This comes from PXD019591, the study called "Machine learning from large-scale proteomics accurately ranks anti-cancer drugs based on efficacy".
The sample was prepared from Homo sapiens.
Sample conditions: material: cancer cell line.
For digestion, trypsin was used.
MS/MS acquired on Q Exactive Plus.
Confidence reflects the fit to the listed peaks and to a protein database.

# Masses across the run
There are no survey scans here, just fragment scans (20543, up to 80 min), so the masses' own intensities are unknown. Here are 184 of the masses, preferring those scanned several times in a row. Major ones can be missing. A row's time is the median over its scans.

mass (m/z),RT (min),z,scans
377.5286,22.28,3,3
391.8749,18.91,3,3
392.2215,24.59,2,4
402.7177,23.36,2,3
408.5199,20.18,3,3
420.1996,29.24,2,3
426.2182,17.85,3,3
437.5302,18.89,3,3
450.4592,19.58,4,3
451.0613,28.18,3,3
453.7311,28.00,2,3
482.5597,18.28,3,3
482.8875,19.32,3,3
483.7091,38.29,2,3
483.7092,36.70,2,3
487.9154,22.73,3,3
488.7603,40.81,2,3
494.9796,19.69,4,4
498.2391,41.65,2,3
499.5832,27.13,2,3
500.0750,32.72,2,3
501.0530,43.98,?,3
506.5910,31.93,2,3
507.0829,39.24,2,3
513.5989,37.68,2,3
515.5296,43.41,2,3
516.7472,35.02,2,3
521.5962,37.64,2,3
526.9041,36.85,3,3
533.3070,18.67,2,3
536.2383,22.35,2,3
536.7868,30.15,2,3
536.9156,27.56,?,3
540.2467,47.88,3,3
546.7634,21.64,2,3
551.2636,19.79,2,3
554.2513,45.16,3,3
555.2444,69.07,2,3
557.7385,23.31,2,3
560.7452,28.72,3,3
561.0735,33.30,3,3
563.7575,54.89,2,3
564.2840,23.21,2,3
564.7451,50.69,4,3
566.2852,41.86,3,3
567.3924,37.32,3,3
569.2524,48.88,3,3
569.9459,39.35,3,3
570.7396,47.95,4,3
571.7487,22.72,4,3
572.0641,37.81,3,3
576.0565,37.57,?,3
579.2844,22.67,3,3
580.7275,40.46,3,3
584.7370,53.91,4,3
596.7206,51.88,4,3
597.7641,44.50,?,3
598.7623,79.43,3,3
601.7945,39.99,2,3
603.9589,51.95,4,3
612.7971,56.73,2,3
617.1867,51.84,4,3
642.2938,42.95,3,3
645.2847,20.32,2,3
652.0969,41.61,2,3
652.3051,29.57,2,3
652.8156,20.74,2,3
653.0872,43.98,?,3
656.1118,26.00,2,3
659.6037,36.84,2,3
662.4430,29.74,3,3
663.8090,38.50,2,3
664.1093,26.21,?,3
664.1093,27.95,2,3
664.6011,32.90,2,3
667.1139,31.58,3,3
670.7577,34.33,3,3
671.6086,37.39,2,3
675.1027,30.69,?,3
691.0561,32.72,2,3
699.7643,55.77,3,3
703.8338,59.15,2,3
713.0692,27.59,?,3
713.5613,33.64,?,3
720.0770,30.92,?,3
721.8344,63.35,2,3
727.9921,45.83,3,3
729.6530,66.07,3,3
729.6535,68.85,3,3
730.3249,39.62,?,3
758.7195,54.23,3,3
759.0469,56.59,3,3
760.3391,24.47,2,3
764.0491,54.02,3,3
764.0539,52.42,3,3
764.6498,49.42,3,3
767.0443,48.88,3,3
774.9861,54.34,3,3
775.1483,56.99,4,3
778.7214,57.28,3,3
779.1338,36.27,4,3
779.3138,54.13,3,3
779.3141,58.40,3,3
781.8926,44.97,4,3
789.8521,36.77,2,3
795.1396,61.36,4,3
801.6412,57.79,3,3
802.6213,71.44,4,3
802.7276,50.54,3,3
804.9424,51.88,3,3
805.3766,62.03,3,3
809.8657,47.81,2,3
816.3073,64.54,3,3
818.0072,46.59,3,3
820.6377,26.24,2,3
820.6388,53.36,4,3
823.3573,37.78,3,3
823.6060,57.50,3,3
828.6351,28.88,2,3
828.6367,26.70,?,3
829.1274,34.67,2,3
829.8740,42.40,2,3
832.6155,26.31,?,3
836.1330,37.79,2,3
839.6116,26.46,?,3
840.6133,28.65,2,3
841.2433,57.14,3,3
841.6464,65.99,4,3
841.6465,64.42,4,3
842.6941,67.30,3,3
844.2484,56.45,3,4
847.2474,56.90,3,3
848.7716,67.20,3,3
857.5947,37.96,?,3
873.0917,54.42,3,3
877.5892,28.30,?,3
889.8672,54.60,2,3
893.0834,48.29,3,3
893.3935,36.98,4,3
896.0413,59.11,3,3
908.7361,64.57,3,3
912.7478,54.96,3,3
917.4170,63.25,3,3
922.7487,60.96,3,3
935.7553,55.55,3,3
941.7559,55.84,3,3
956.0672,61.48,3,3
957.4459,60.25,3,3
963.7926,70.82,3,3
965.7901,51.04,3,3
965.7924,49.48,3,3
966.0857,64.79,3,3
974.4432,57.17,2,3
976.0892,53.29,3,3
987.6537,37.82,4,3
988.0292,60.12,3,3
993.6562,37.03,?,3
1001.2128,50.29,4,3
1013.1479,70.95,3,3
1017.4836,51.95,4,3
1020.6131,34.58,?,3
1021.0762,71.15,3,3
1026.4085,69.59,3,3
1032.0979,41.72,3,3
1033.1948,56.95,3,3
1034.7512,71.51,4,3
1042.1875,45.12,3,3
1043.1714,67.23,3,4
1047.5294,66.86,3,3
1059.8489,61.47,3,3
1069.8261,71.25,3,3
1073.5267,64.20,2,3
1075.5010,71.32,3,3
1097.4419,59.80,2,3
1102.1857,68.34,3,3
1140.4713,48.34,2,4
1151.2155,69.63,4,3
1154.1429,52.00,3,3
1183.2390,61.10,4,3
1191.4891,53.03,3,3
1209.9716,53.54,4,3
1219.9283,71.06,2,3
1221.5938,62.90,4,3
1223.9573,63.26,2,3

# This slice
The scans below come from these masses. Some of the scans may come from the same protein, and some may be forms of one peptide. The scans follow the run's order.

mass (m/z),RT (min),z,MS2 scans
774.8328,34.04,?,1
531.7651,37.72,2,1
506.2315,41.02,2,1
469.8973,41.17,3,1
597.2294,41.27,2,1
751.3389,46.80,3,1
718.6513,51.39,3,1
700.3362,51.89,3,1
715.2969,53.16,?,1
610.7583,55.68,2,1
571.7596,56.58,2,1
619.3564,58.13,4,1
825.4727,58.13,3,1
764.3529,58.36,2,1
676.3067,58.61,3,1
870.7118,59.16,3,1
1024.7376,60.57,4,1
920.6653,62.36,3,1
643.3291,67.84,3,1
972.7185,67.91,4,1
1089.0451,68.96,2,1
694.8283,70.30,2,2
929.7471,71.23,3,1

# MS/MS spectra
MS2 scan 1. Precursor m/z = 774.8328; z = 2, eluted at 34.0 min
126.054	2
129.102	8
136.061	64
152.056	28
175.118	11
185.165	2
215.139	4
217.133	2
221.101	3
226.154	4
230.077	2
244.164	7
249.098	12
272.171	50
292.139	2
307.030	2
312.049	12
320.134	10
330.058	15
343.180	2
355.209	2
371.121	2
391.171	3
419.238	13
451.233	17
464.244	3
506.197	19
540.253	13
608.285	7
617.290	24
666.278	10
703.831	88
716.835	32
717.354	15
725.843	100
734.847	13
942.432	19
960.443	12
Ions assigned: y1 +R = 175.12; y3 +PF = 419.24; b2 +[-17.0265]-QH = 249.10; b3 +A = 320.13; b4 +A = 391.17; b5 +D = 506.20; a2 = 221.10; a3 = 292.14; precursor-H3PO4^2 = 725.84
Shortlist:
* [-17.0265]-QHAADT[+79.9663]SEARPFR, tentative, 50%
* [-17.0265]-QHAADTS[+79.9663]EARPFR, tentative, 45%
From: SPATS2-like protein (SPATS2L, Q9NUQ6)

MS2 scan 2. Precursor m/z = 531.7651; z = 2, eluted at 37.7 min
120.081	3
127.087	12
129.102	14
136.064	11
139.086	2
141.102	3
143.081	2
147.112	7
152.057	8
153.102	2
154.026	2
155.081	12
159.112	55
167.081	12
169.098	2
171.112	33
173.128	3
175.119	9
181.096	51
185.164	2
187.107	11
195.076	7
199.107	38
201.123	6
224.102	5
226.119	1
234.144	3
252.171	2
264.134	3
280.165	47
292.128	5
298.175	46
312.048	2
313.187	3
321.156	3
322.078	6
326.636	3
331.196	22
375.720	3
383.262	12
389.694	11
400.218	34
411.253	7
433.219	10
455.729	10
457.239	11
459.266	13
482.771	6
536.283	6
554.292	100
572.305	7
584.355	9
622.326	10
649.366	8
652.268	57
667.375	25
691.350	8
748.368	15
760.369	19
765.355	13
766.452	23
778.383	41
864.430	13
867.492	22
Ions assigned: y1 +K = 147.11; y2 +S = 234.14; y3 +P = 331.20; y6 +PGS[+79.9663] = 652.27; y6^2 = 326.64; y7 +L = 765.36; y8 +V = 864.43; b2 +PT = 199.11; b3 +V = 298.18; y1-H2O = 129.10; y3-H2O = 313.19; y4-H3PO4 = 400.22; y5-H3PO4 = 457.24; y6-H3PO4 = 554.29; y7-H3PO4 = 667.38; y8-H3PO4 = 766.45; y9-H3PO4 = 867.49; b2-H2O = 181.10; b3-H2O = 280.17; a2 = 171.11; precursor-H3PO4^2 = 482.77; internal PG-CO = 127.09; internal PG = 155.08; internal TV-CO = 173.13; internal TV = 201.12; internal PGS[+79.9663] = 322.08
Shortlist:
* PTVLPGS[+79.9663]PSK, firm, 99%
From: Thymidine kinase, cytosolic (TK1, P04183)

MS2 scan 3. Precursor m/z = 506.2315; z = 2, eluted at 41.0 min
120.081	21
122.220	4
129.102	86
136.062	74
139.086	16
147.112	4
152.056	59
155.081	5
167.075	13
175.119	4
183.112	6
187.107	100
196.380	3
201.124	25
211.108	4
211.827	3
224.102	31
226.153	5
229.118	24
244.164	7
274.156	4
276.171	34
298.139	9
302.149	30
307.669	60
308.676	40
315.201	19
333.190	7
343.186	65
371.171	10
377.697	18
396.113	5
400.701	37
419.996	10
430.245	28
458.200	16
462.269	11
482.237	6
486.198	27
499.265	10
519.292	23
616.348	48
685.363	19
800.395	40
Ions assigned: y2 +PA = 187.11; y3 +K = 315.20; y4 +F = 462.27; y5 +G = 519.29; y6 +P = 616.35; y6^2 = 308.68; b2 +ID = 229.12; b3 +S[+79.9663] = 396.11; y7-H3PO4 = 685.36; y7-H3PO4^2 = 343.19; y8-H3PO4 = 800.40; y8-H3PO4^2 = 400.70; b2-H2O = 211.11; b3-H3PO4 = 298.14; a2 = 201.12; internal PG = 155.08; internal KP = 226.15; internal FK = 276.17; internal PGF = 302.15; internal GFK = 333.19; internal PGFK = 430.25; immonium F = 120.08
Shortlist:
* IDS[+79.9663]PGFKPA, firm, 99%
From: Tight junction protein 1 (TJP1, Q07157)

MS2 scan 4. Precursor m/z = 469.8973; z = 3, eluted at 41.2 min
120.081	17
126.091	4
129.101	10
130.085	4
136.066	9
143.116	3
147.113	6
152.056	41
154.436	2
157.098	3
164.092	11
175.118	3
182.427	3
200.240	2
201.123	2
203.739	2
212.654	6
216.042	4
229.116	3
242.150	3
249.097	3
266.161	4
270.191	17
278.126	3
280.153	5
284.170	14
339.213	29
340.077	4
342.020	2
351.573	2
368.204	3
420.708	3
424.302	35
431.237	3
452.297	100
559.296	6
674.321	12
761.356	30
Ions assigned: y1 +K = 147.11; y2 +H = 284.17; y4 +FQ = 559.30; y4^2 = 280.15; y5 +D = 674.32; y6 +S = 761.36; b2 +RI = 270.19; y1-H2O = 129.10; y1-NH3 = 130.09; y2-H2O = 266.16; b3-H3PO4 = 339.21; b4-H3PO4 = 452.30; immonium F = 120.08
Shortlist:
* RIS[+79.9663]LPSDFQHK, firm, 98%
From: Mitogen-activated protein kinase kinase kinase 21 (MAP3K21, Q5TCX8) (or a close relative)

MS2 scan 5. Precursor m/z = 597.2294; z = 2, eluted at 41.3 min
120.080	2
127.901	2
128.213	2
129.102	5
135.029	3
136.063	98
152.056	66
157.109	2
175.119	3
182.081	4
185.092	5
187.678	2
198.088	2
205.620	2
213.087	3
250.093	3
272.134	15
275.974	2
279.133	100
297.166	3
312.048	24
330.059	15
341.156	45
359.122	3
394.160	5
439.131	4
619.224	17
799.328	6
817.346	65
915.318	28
Ions assigned: y1 +Y = 182.08; y2 +P = 279.13; y3 +D = 394.16; b2 +RD = 272.13; b3 +S[+79.9663] = 439.13; b7 = 915.32; b3-H3PO4 = 341.16; b5-H2O = 619.22; b7-H3PO4 = 817.35; internal DP-CO = 185.09; internal DP = 213.09
Shortlist:
* RDS[+79.9663]PTYDPY, firm, 99%
From: CLK4-associating serine/arginine rich protein (CLASRP, Q8N2M8)

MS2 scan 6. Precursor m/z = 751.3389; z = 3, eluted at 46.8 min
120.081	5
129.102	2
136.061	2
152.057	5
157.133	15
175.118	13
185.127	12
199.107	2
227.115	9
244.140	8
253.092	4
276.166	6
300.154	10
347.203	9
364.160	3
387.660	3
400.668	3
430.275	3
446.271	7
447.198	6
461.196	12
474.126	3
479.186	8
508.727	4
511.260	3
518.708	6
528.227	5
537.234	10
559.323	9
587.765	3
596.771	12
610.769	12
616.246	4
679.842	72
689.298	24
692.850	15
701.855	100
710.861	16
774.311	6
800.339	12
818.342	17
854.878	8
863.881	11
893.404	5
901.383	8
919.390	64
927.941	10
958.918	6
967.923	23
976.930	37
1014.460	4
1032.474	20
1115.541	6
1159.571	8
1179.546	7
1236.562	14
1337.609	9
Ions assigned: y1 +R = 175.12; y2 +T = 276.17; y3 +A = 347.20; y4 +V = 446.27; y5 +Y[+79.9663] = 689.30; y6 +E = 818.34; y7 +T = 919.39; y8 +L = 1032.47; y9 +F = 1179.55; y10 +G = 1236.56; y11 +T = 1337.61; y14^2 +HDH = 863.88; y16^2 +PE = 976.93; b2 +IA = 185.13; b3 +D = 300.15; b9^2 = 508.73; b10^2 +G = 537.23; b11^2 +F = 610.77; y6-H2O = 800.34; y6-H2O^2 = 400.67; y7-H2O = 901.38; y8-H2O = 1014.46; y14-H2O^2 = 854.88; y16-H2O^2 = 967.92; b10-H2O^2 = 528.23; a2 = 157.13; internal HD = 253.09; internal PEH = 364.16; internal TEY[+79.9663] = 474.13; internal DPEH = 479.19; internal PEHDH = 616.25; immonium F = 120.08
Shortlist:
* IADPEHDHTGFLTEY[+79.9663]VATR, firm, 99%
From: Mitogen-activated protein kinase 3 (MAPK3, P27361)

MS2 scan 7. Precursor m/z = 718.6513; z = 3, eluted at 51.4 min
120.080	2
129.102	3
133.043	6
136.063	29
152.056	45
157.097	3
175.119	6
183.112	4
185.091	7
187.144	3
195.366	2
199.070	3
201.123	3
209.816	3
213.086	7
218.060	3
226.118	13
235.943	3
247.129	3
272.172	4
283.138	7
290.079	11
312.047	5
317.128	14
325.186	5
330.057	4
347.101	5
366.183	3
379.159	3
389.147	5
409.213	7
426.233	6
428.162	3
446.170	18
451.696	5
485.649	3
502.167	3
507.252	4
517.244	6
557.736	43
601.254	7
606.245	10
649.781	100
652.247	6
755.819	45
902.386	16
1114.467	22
Ions assigned: y1 +R = 175.12; y3 +SF = 409.21; y4 +Y[+79.9663] = 652.25; y6 +HL = 902.39; y6^2 = 451.70; y8 +PD = 1114.47; y8^2 = 557.74; y9^2 +S = 601.25; y10^2 +P = 649.78; y12^2 +PD = 755.82; b2 +VG = 157.10; b3 +C[+57.0215] = 317.13; b4 +E = 446.17; b4-H2O = 428.16; a2 = 129.10; internal PS = 185.09; internal PD = 213.09; internal GC[+57.0215] = 218.06; internal C[+57.0215]E = 290.08; internal GC[+57.0215]E = 347.10; internal C[+57.0215]EV = 389.15; immonium F = 120.08; immonium C(cam) = 133.04
Shortlist:
* VGC[+57.0215]EVVPDPSPDHLY[+79.9663]SFR, firm, 99%
From: Actin filament-associated protein 1-like 2 (AFAP1L2, Q8N4X5)

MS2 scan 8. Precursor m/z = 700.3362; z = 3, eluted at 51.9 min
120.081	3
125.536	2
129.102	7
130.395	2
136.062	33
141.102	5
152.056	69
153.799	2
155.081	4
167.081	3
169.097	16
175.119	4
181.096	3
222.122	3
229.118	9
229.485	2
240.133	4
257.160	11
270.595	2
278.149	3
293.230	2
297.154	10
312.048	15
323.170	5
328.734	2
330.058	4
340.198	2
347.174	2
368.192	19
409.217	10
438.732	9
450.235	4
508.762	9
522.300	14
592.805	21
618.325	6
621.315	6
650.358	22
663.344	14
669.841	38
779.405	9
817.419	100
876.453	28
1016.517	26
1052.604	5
Ions assigned: y1 +R = 175.12; y3 +SF = 409.22; y4 +L = 522.30; y5 +Q = 650.36; y6 +E = 779.41; y7 +P = 876.45; y7^2 = 438.73; b2 +AP = 169.10; b3 +A = 240.13; b4 +Q = 368.19; b7 +PPT = 663.34; b9 +PG = 817.42; y9-H3PO4 = 1016.52; y9-H3PO4^2 = 508.76; y11-H3PO4^2 = 592.81; y12-H3PO4^2 = 621.32; y13-H3PO4^2 = 669.84; b3-H2O = 222.12; a2 = 141.10; a4 = 340.20; internal PG = 155.08; internal PAQ = 297.15; internal QPP = 323.17; internal PPTPG = 450.24; immonium F = 120.08
Shortlist:
* APAQPPTPGPAAS[+79.9663]PEQLSFR, firm, 99%
From: Protein scribble homolog (SCRIB, Q14160)

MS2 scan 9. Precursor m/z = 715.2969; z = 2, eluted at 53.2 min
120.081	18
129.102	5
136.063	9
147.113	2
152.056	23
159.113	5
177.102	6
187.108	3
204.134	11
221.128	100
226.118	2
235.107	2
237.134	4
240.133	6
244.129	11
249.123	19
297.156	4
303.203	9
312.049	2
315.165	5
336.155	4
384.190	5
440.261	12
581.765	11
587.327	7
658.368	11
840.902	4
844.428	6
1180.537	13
Ions assigned: y1 +K = 147.11; b2 +KD = 244.13; b3 +A = 315.17; y1-H2O = 129.10; b2-H2O = 226.12; b3-H2O = 297.16; immonium F = 120.08
Shortlist:
* KDAM[+15.9949]Y[+79.9663]GNFM[+15.9949]LK, good, 90%
From: Ankyrin repeat domain-containing protein 18A (ANKRD18A, Q8IVF6)

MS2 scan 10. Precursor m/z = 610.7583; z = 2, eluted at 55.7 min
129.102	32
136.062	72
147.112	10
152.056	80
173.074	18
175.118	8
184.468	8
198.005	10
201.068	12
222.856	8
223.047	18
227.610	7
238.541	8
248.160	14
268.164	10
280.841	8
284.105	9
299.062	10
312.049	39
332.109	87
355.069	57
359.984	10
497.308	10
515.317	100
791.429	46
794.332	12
Ions assigned: y1 +K = 147.11; y2 +T = 248.16; y5 +PGL = 515.32; y7 +FE = 791.43; y1-H2O = 129.10; y5-H2O = 497.31; b2-H3PO4 = 201.07; b3-H3PO4 = 332.11; internal PGL = 268.16
Shortlist:
* S[+79.9663]MMFEPGLTK, firm, 99%
From: Death-associated protein kinase 1 (DAPK1, P53355)

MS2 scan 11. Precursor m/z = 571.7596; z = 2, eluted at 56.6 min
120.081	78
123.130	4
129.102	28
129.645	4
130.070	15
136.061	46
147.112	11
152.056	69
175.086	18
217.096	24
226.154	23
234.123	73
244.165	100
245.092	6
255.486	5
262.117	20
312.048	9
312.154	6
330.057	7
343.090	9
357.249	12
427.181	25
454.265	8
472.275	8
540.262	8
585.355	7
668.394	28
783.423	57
Ions assigned: y1 +K = 147.11; y2 +P = 244.17; y3 +L = 357.25; y4 +D = 472.28; y5 +L = 585.36; b2 +NF = 262.12; y1-H2O = 129.10; y2-H2O = 226.15; y4-H2O = 454.27; y6-H3PO4 = 668.39; y7-H3PO4 = 783.42; b2-NH3 = 245.09; a2 = 234.12; immonium F = 120.08
Shortlist:
* NFDT[+79.9663]LDLPK, firm, 99%
From: Splicing regulator ARVCF (ARVCF, O00192)

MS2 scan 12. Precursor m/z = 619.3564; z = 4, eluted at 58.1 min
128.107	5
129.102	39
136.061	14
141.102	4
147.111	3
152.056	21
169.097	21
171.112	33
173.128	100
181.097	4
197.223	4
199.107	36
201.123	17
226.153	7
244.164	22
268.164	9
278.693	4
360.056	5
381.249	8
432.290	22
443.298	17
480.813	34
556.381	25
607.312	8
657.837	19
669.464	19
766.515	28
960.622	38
Ions assigned: y1 +K = 147.11; y2 +P = 244.16; y4 +AK = 443.30; y5 +L = 556.38; y5^2 = 278.69; y6 +L = 669.46; y7 +P = 766.52; y8^2 +P = 432.29; y9 +P = 960.62; y9^2 = 480.81; b2 +SL = 201.12; y1-H2O = 129.10; y2-H2O = 226.15; a2 = 173.13; internal PA-CO = 141.10; internal PA = 169.10; internal AV = 171.11; internal PT-H2O = 181.10; internal PT = 199.11; internal PAV = 268.16; internal PAVL = 381.25
Shortlist:
* SLPTPAVLLS[+79.9663]PTKEPPPLLAKPK, tentative, 55%
* SLPT[+79.9663]PAVLLSPTKEPPPLLAKPK, speculative, 25%
* SLPTPAVLLSPT[+79.9663]KEPPPLLAKPK, speculative, 5%
From: Palladin (PALLD, Q8WX93)

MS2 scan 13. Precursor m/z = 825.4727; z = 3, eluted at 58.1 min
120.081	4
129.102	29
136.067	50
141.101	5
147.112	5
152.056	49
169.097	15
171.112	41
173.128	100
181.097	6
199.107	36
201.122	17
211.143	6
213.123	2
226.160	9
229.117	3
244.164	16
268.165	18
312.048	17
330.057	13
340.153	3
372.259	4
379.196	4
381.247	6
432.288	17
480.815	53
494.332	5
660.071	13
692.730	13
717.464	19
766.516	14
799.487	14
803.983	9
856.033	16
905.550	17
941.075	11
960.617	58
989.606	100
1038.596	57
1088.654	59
Ions assigned: y1 +K = 147.11; y2 +P = 244.16; y3 +K = 372.26; y7 = 766.52; y8^2 +P = 432.29; y9 +P = 960.62; y9^2 = 480.82; y19^2 = 1038.60; b2 +SL = 201.12; y1-H2O = 129.10; y15-H3PO4^2 = 799.49; y16-H3PO4^2 = 856.03; y18-H3PO4^2 = 941.08; y19-H3PO4^2 = 989.61; y21-H3PO4^2 = 1088.65; a2 = 173.13; internal PA-CO = 141.10; internal PA = 169.10; internal AV = 171.11; internal PT-H2O = 181.10; internal PT = 199.11; internal LP = 211.14; internal PAV = 268.17; internal PAVL = 381.25; internal PAVLL = 494.33
Shortlist:
* SLPTPAVLLS[+79.9663]PTKEPPPLLAKPK, fair, 80%
* SLPTPAVLLSPT[+79.9663]KEPPPLLAKPK, speculative, 15%
From: Palladin (PALLD, Q8WX93)

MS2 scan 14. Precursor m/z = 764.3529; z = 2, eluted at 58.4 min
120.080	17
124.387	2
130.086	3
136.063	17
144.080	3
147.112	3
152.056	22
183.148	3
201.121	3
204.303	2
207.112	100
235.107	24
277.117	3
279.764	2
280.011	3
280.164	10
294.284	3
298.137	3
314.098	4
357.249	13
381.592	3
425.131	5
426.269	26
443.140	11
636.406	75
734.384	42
Ions assigned: no ion series assigned
Shortlist: no peptide assigned

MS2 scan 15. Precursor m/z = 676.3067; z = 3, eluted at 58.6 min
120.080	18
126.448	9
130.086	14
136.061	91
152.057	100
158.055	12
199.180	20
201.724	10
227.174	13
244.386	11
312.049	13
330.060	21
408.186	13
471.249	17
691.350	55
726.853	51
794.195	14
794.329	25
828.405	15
Ions assigned: y6 = 691.35; y7 +H = 828.41; y8^2 +L = 471.25; b2 +LL = 227.17; b3 +T[+79.9663] = 408.19; a2 = 199.18
Shortlist:
* LLT[+79.9663]PS[+79.9663]PTTDLHSGLQMR, tentative, 50%
* LLT[+79.9663]PSPT[+79.9663]TDLHSGLQMR, speculative, 10%
* LLTPS[+79.9663]PT[+79.9663]TDLHSGLQMR, speculative, 10%
* LLT[+79.9663]PSPTT[+79.9663]DLHSGLQMR, speculative, 10%
* another sequence or form, speculative, 20%
From: Pleckstrin homology domain-containing family A member 4 (PLEKHA4, Q9H4M7), if the peptide is right

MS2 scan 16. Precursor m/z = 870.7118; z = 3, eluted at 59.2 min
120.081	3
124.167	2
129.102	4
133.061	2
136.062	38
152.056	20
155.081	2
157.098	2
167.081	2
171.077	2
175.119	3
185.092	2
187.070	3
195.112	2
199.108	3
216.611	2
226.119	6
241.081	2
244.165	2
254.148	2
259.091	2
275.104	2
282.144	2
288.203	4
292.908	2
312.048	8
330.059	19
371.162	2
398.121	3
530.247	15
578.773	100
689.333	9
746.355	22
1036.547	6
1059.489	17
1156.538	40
Ions assigned: y1 +R = 175.12; y2 +L = 288.20; y6 = 689.33; y7 +G = 746.36; y10 +PSE = 1059.49; y10^2 = 530.25; y11 +P = 1156.54; y11^2 = 578.77; internal GP = 155.08; internal PS-CO = 157.10; internal PS-H2O = 167.08; internal PS = 185.09; internal EG = 187.07; internal PP = 195.11; internal EE-H2O = 241.08; internal EE = 259.09; internal PPS = 282.14
Shortlist:
* GC[+57.0215]VS[+79.9663]VDNLTGLEEPPSEGPGSC[+57.0215]LR, fair, 65%
* GC[+57.0215]VSVDNLT[+79.9663]GLEEPPSEGPGSC[+57.0215]LR, speculative, 25%
From: NUAK family SNF1-like kinase 2 (NUAK2, Q9H093)

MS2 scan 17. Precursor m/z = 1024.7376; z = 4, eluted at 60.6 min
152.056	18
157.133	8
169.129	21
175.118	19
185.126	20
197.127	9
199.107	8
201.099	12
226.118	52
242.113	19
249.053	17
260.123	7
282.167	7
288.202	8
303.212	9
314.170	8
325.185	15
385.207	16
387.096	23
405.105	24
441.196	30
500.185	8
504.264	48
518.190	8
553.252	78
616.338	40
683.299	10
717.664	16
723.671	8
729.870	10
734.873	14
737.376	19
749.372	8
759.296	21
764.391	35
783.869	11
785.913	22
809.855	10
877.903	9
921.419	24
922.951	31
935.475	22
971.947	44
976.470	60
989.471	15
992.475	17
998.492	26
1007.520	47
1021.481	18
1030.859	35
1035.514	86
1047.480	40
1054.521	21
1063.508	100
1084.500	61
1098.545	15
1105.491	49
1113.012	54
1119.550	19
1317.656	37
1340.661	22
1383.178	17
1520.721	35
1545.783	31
Ions assigned: y1 +R = 175.12; y2 +L = 288.20; y6 = 764.39; y8 +PD = 976.47; y13^2 = 783.87; y15^2 +TS = 877.90; y16^2 +S = 921.42; y17^2 +T = 971.95; y19^2 +PQ = 1084.50; y20^2 +G = 1113.01; b2 +LA = 185.13; b3 +E = 314.17; b4 +A = 385.21; b8 = 737.38; b10 +PT = 935.48; b12 +PS = 1119.55; b14 +PT = 1317.66; y13-H3PO4^2 = 734.87; y17-H3PO4^2 = 922.95; y19-H3PO4^2 = 1035.51; y25-H3PO4^2 = 1340.66; a2 = 157.13; internal SPG = 242.11; internal PVED = 441.20
Shortlist:
* LAEAPSPAPTPSPTPVEDLGPQTSTSPGRLS[+79.9663]PDFAEELR with an M+1 precursor, tentative, 50%
* LAEAPSPAPTPSPTPVEDLGPQTSTS[+79.9663]PGRLSPDFAEELR with an M+1 precursor, speculative, 30%
* LAEAPSPAPTPSPTPVEDLGPQTST[+79.9663]SPGRLSPDFAEELR with an M+1 precursor, speculative, 10%
* another sequence or form, speculative, 10%
From: a variant or close relative of Protein scribble homolog (SCRIB, Q14160)

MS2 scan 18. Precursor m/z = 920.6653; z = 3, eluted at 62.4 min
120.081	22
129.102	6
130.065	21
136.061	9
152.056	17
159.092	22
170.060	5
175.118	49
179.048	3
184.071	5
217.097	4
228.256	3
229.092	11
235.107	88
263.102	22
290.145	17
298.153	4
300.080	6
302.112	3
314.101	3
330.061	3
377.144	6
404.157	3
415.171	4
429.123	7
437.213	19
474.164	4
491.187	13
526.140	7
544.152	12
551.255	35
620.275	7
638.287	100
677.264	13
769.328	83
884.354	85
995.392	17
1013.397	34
Ions assigned: y1 +R = 175.12; y2 +D = 290.15; y3 +F = 437.21; y4 +N = 551.26; y5 +S = 638.29; y6 +M = 769.33; y7 +D = 884.35; y8 +E = 1013.40; b2 +DF = 263.10; b3 +N = 377.14; b4 +N = 491.19; b5 +W = 677.26; y5-H2O = 620.28; y8-H2O = 995.39; b4-NH3 = 474.16; a2 = 235.11; internal NN = 229.09; internal DW = 302.11; internal NNW = 415.17; immonium F = 120.08; immonium W = 159.09
Shortlist:
* DFNNWKDWEDDS[+79.9663]DEDMSNFDR, firm, 99%
From: Prostaglandin E synthase 3 (PTGES3, Q15185)

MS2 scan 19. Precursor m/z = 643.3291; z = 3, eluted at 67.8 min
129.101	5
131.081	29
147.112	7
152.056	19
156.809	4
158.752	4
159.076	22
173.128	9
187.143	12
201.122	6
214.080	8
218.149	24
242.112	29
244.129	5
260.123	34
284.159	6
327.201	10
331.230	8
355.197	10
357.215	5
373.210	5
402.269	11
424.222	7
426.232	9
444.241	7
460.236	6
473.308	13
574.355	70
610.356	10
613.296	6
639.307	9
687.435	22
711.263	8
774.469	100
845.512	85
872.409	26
Ions assigned: y1 +K = 147.11; y2 +A = 218.15; y3 +L = 331.23; y4 +A = 402.27; y5 +A = 473.31; y6 +T = 574.36; y7 +L = 687.44; y8 +S = 774.47; y9 +A = 845.51; b2 +SA = 159.08; b3 +T = 260.12; b4 +L = 373.21; b5 +S = 460.24; y1-H2O = 129.10; y2-NH3 = 201.12; b3-H2O = 242.11; b4-H2O = 355.20; b10-H3PO4 = 872.41; a2 = 131.08; internal TAA = 244.13; internal AALA = 327.20
Shortlist:
* SATLSGS[+79.9663]ATNLASLTAALAK, tentative, 60%
* SATLSGSAT[+79.9663]NLASLTAALAK, speculative, 30%
* SATLS[+79.9663]GSATNLASLTAALAK, speculative, 5%
From: Kinesin-like protein KIF13B (KIF13B, Q9NQT8)

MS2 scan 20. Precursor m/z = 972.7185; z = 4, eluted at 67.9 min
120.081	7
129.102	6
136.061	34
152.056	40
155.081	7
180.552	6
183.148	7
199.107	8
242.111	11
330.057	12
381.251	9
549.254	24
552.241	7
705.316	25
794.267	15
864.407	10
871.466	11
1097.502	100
Ions assigned: y10 = 1097.50; y10^2 = 549.25; y14^2 = 705.32; internal GP = 155.08; internal PT = 199.11; internal PGS = 242.11; internal IGIP = 381.25
Shortlist:
* ENSGSSSIGIPIAVPTPS[+79.9663]PPTIGPAAPGSAPGSQYGTMTR, speculative, 15%
* ENSGSSS[+79.9663]IGIPIAVPTPSPPTIGPAAPGSAPGSQYGTMTR, speculative, 10%
* ENS[+79.9663]GSSSIGIPIAVPTPSPPTIGPAAPGSAPGSQYGTMTR, speculative, 10%
* ENSGSS[+79.9663]SIGIPIAVPTPSPPTIGPAAPGSAPGSQYGTMTR, speculative, 10%
* another sequence or form, tentative, 55%
From: Isoform 3 of Abl interactor 1 (ABI1, Q8IZP0-3), if the peptide is right

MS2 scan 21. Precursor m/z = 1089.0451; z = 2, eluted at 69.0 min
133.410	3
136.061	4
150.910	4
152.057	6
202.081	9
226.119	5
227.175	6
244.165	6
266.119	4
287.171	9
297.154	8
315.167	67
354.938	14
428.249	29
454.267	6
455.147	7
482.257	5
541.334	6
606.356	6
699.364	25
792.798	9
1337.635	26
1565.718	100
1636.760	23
Ions assigned: y6 = 699.36; b2 +SN = 202.08; b3 +L = 315.17; b4 +L = 428.25; b3-H2O = 297.15; a3 = 287.17
Shortlist:
* SNLLGNRFTVFDNGQNPQR, tentative, 60%
* another sequence or form, tentative, 40%
From: Tubby-related protein 1 (TULP1, O00294), if the peptide is right

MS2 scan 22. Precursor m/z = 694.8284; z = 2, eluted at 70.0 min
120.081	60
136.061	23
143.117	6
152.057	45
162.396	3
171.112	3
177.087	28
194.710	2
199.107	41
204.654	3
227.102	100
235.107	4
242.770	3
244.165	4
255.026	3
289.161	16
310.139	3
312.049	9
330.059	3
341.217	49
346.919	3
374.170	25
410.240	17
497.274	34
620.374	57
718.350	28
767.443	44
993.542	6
Ions assigned: no ion series assigned
Shortlist: unknown

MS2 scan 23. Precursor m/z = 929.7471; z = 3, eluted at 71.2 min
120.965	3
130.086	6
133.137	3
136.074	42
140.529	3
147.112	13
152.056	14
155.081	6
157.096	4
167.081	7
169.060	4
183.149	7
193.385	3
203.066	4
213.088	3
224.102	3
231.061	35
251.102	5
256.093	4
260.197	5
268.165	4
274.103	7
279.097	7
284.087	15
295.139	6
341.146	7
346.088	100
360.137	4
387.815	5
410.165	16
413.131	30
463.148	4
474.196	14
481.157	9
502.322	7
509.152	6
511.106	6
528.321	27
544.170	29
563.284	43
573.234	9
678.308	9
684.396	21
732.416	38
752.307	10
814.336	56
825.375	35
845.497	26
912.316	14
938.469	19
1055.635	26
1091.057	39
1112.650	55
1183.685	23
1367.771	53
Ions assigned: y1 +K = 147.11; y2 +I = 260.20; y4 +EL = 502.32; y6 +TE = 732.42; y7 +L = 845.50; y9 +PL = 1055.64; y9^2 = 528.32; y10 +G = 1112.65; y11 +A = 1183.69; y13 +PS = 1367.77; y13^2 = 684.40; b2 +DD = 231.06; b3 +D = 346.09; b4 +Y = 509.15; y1-NH3 = 130.09; y21-H3PO4^2 = 1091.06; a2 = 203.07; a4 = 481.16; internal PG = 155.08; internal DP = 213.09; internal SY = 251.10; internal GPL = 268.17; internal DY = 279.10; internal PQD = 341.15; internal TEE = 360.14; immonium Y = 136.07
Shortlist:
* DDDYPGSYS[+79.9663]PQDPSAGPLLTEELIK, fair, 80%
* DDDYPGS[+79.9663]YSPQDPSAGPLLTEELIK, speculative, 15%
From: Regulation of nuclear pre-mRNA domain-containing protein 1B (RPRD1B, Q9NQG5)

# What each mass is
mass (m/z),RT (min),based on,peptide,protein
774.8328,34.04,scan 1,[-17.0265]-QHAADT[+79.9663]SEARPFR (site uncertain),SPATS2L
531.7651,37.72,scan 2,PTVLPGS[+79.9663]PSK,TK1
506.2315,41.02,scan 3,IDS[+79.9663]PGFKPA,TJP1
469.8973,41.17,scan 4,RIS[+79.9663]LPSDFQHK,MAP3K21 (or a close relative)
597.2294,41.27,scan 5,RDS[+79.9663]PTYDPY,CLASRP
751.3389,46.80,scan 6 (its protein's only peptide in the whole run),IADPEHDHTGFLTEY[+79.9663]VATR,MAPK3 (rests on one peptide)
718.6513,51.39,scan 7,VGC[+57.0215]EVVPDPSPDHLY[+79.9663]SFR,AFAP1L2
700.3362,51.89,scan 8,APAQPPTPGPAAS[+79.9663]PEQLSFR,SCRIB
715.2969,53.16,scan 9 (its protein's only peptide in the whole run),KDAM[+15.9949]Y[+79.9663]GNFM[+15.9949]LK,ANKRD18A (rests on one peptide)
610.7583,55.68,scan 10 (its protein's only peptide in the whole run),S[+79.9663]MMFEPGLTK,DAPK1 (rests on one peptide)
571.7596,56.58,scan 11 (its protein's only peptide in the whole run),NFDT[+79.9663]LDLPK,ARVCF (rests on one peptide)
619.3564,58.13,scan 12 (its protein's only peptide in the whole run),SLPTPAVLLS[+79.9663]PTKEPPPLLAKPK (site uncertain),PALLD (rests on one peptide)
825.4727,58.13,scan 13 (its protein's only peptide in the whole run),SLPTPAVLLS[+79.9663]PTKEPPPLLAKPK (site uncertain),PALLD (rests on one peptide)
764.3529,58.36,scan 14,unknown,-
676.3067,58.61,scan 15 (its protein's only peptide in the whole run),LLT[+79.9663]PS[+79.9663]PTTDLHSGLQMR (uncertain),"PLEKHA4, if the peptide is right (rests on one peptide)"
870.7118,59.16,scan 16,GC[+57.0215]VS[+79.9663]VDNLTGLEEPPSEGPGSC[+57.0215]LR (site uncertain),NUAK2
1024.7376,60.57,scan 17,LAEAPSPAPTPSPTPVEDLGPQTSTSPGRLS[+79.9663]PDFAEELR with an M+1 precursor (site uncertain),a variant or close relative of SCRIB
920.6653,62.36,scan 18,DFNNWKDWEDDS[+79.9663]DEDMSNFDR,PTGES3
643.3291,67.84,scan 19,SATLSGS[+79.9663]ATNLASLTAALAK (site uncertain),KIF13B
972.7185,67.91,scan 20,ENSGSSSIGIPIAVPTPS[+79.9663]PPTIGPAAPGSAPGSQYGTMTR (only a guess),"ABI1, if the peptide is right"
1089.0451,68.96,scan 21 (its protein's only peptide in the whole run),SNLLGNRFTVFDNGQNPQR (uncertain),"TULP1, if the peptide is right (rests on one peptide)"
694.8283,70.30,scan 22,unknown,-
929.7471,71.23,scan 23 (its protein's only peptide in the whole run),DDDYPGSYS[+79.9663]PQDPSAGPLLTEELIK (site uncertain),RPRD1B (rests on one peptide)

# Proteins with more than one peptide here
- Scans 8 and 17: 2 peptides of Protein scribble homolog (SCRIB, Q14160) or of its close relatives.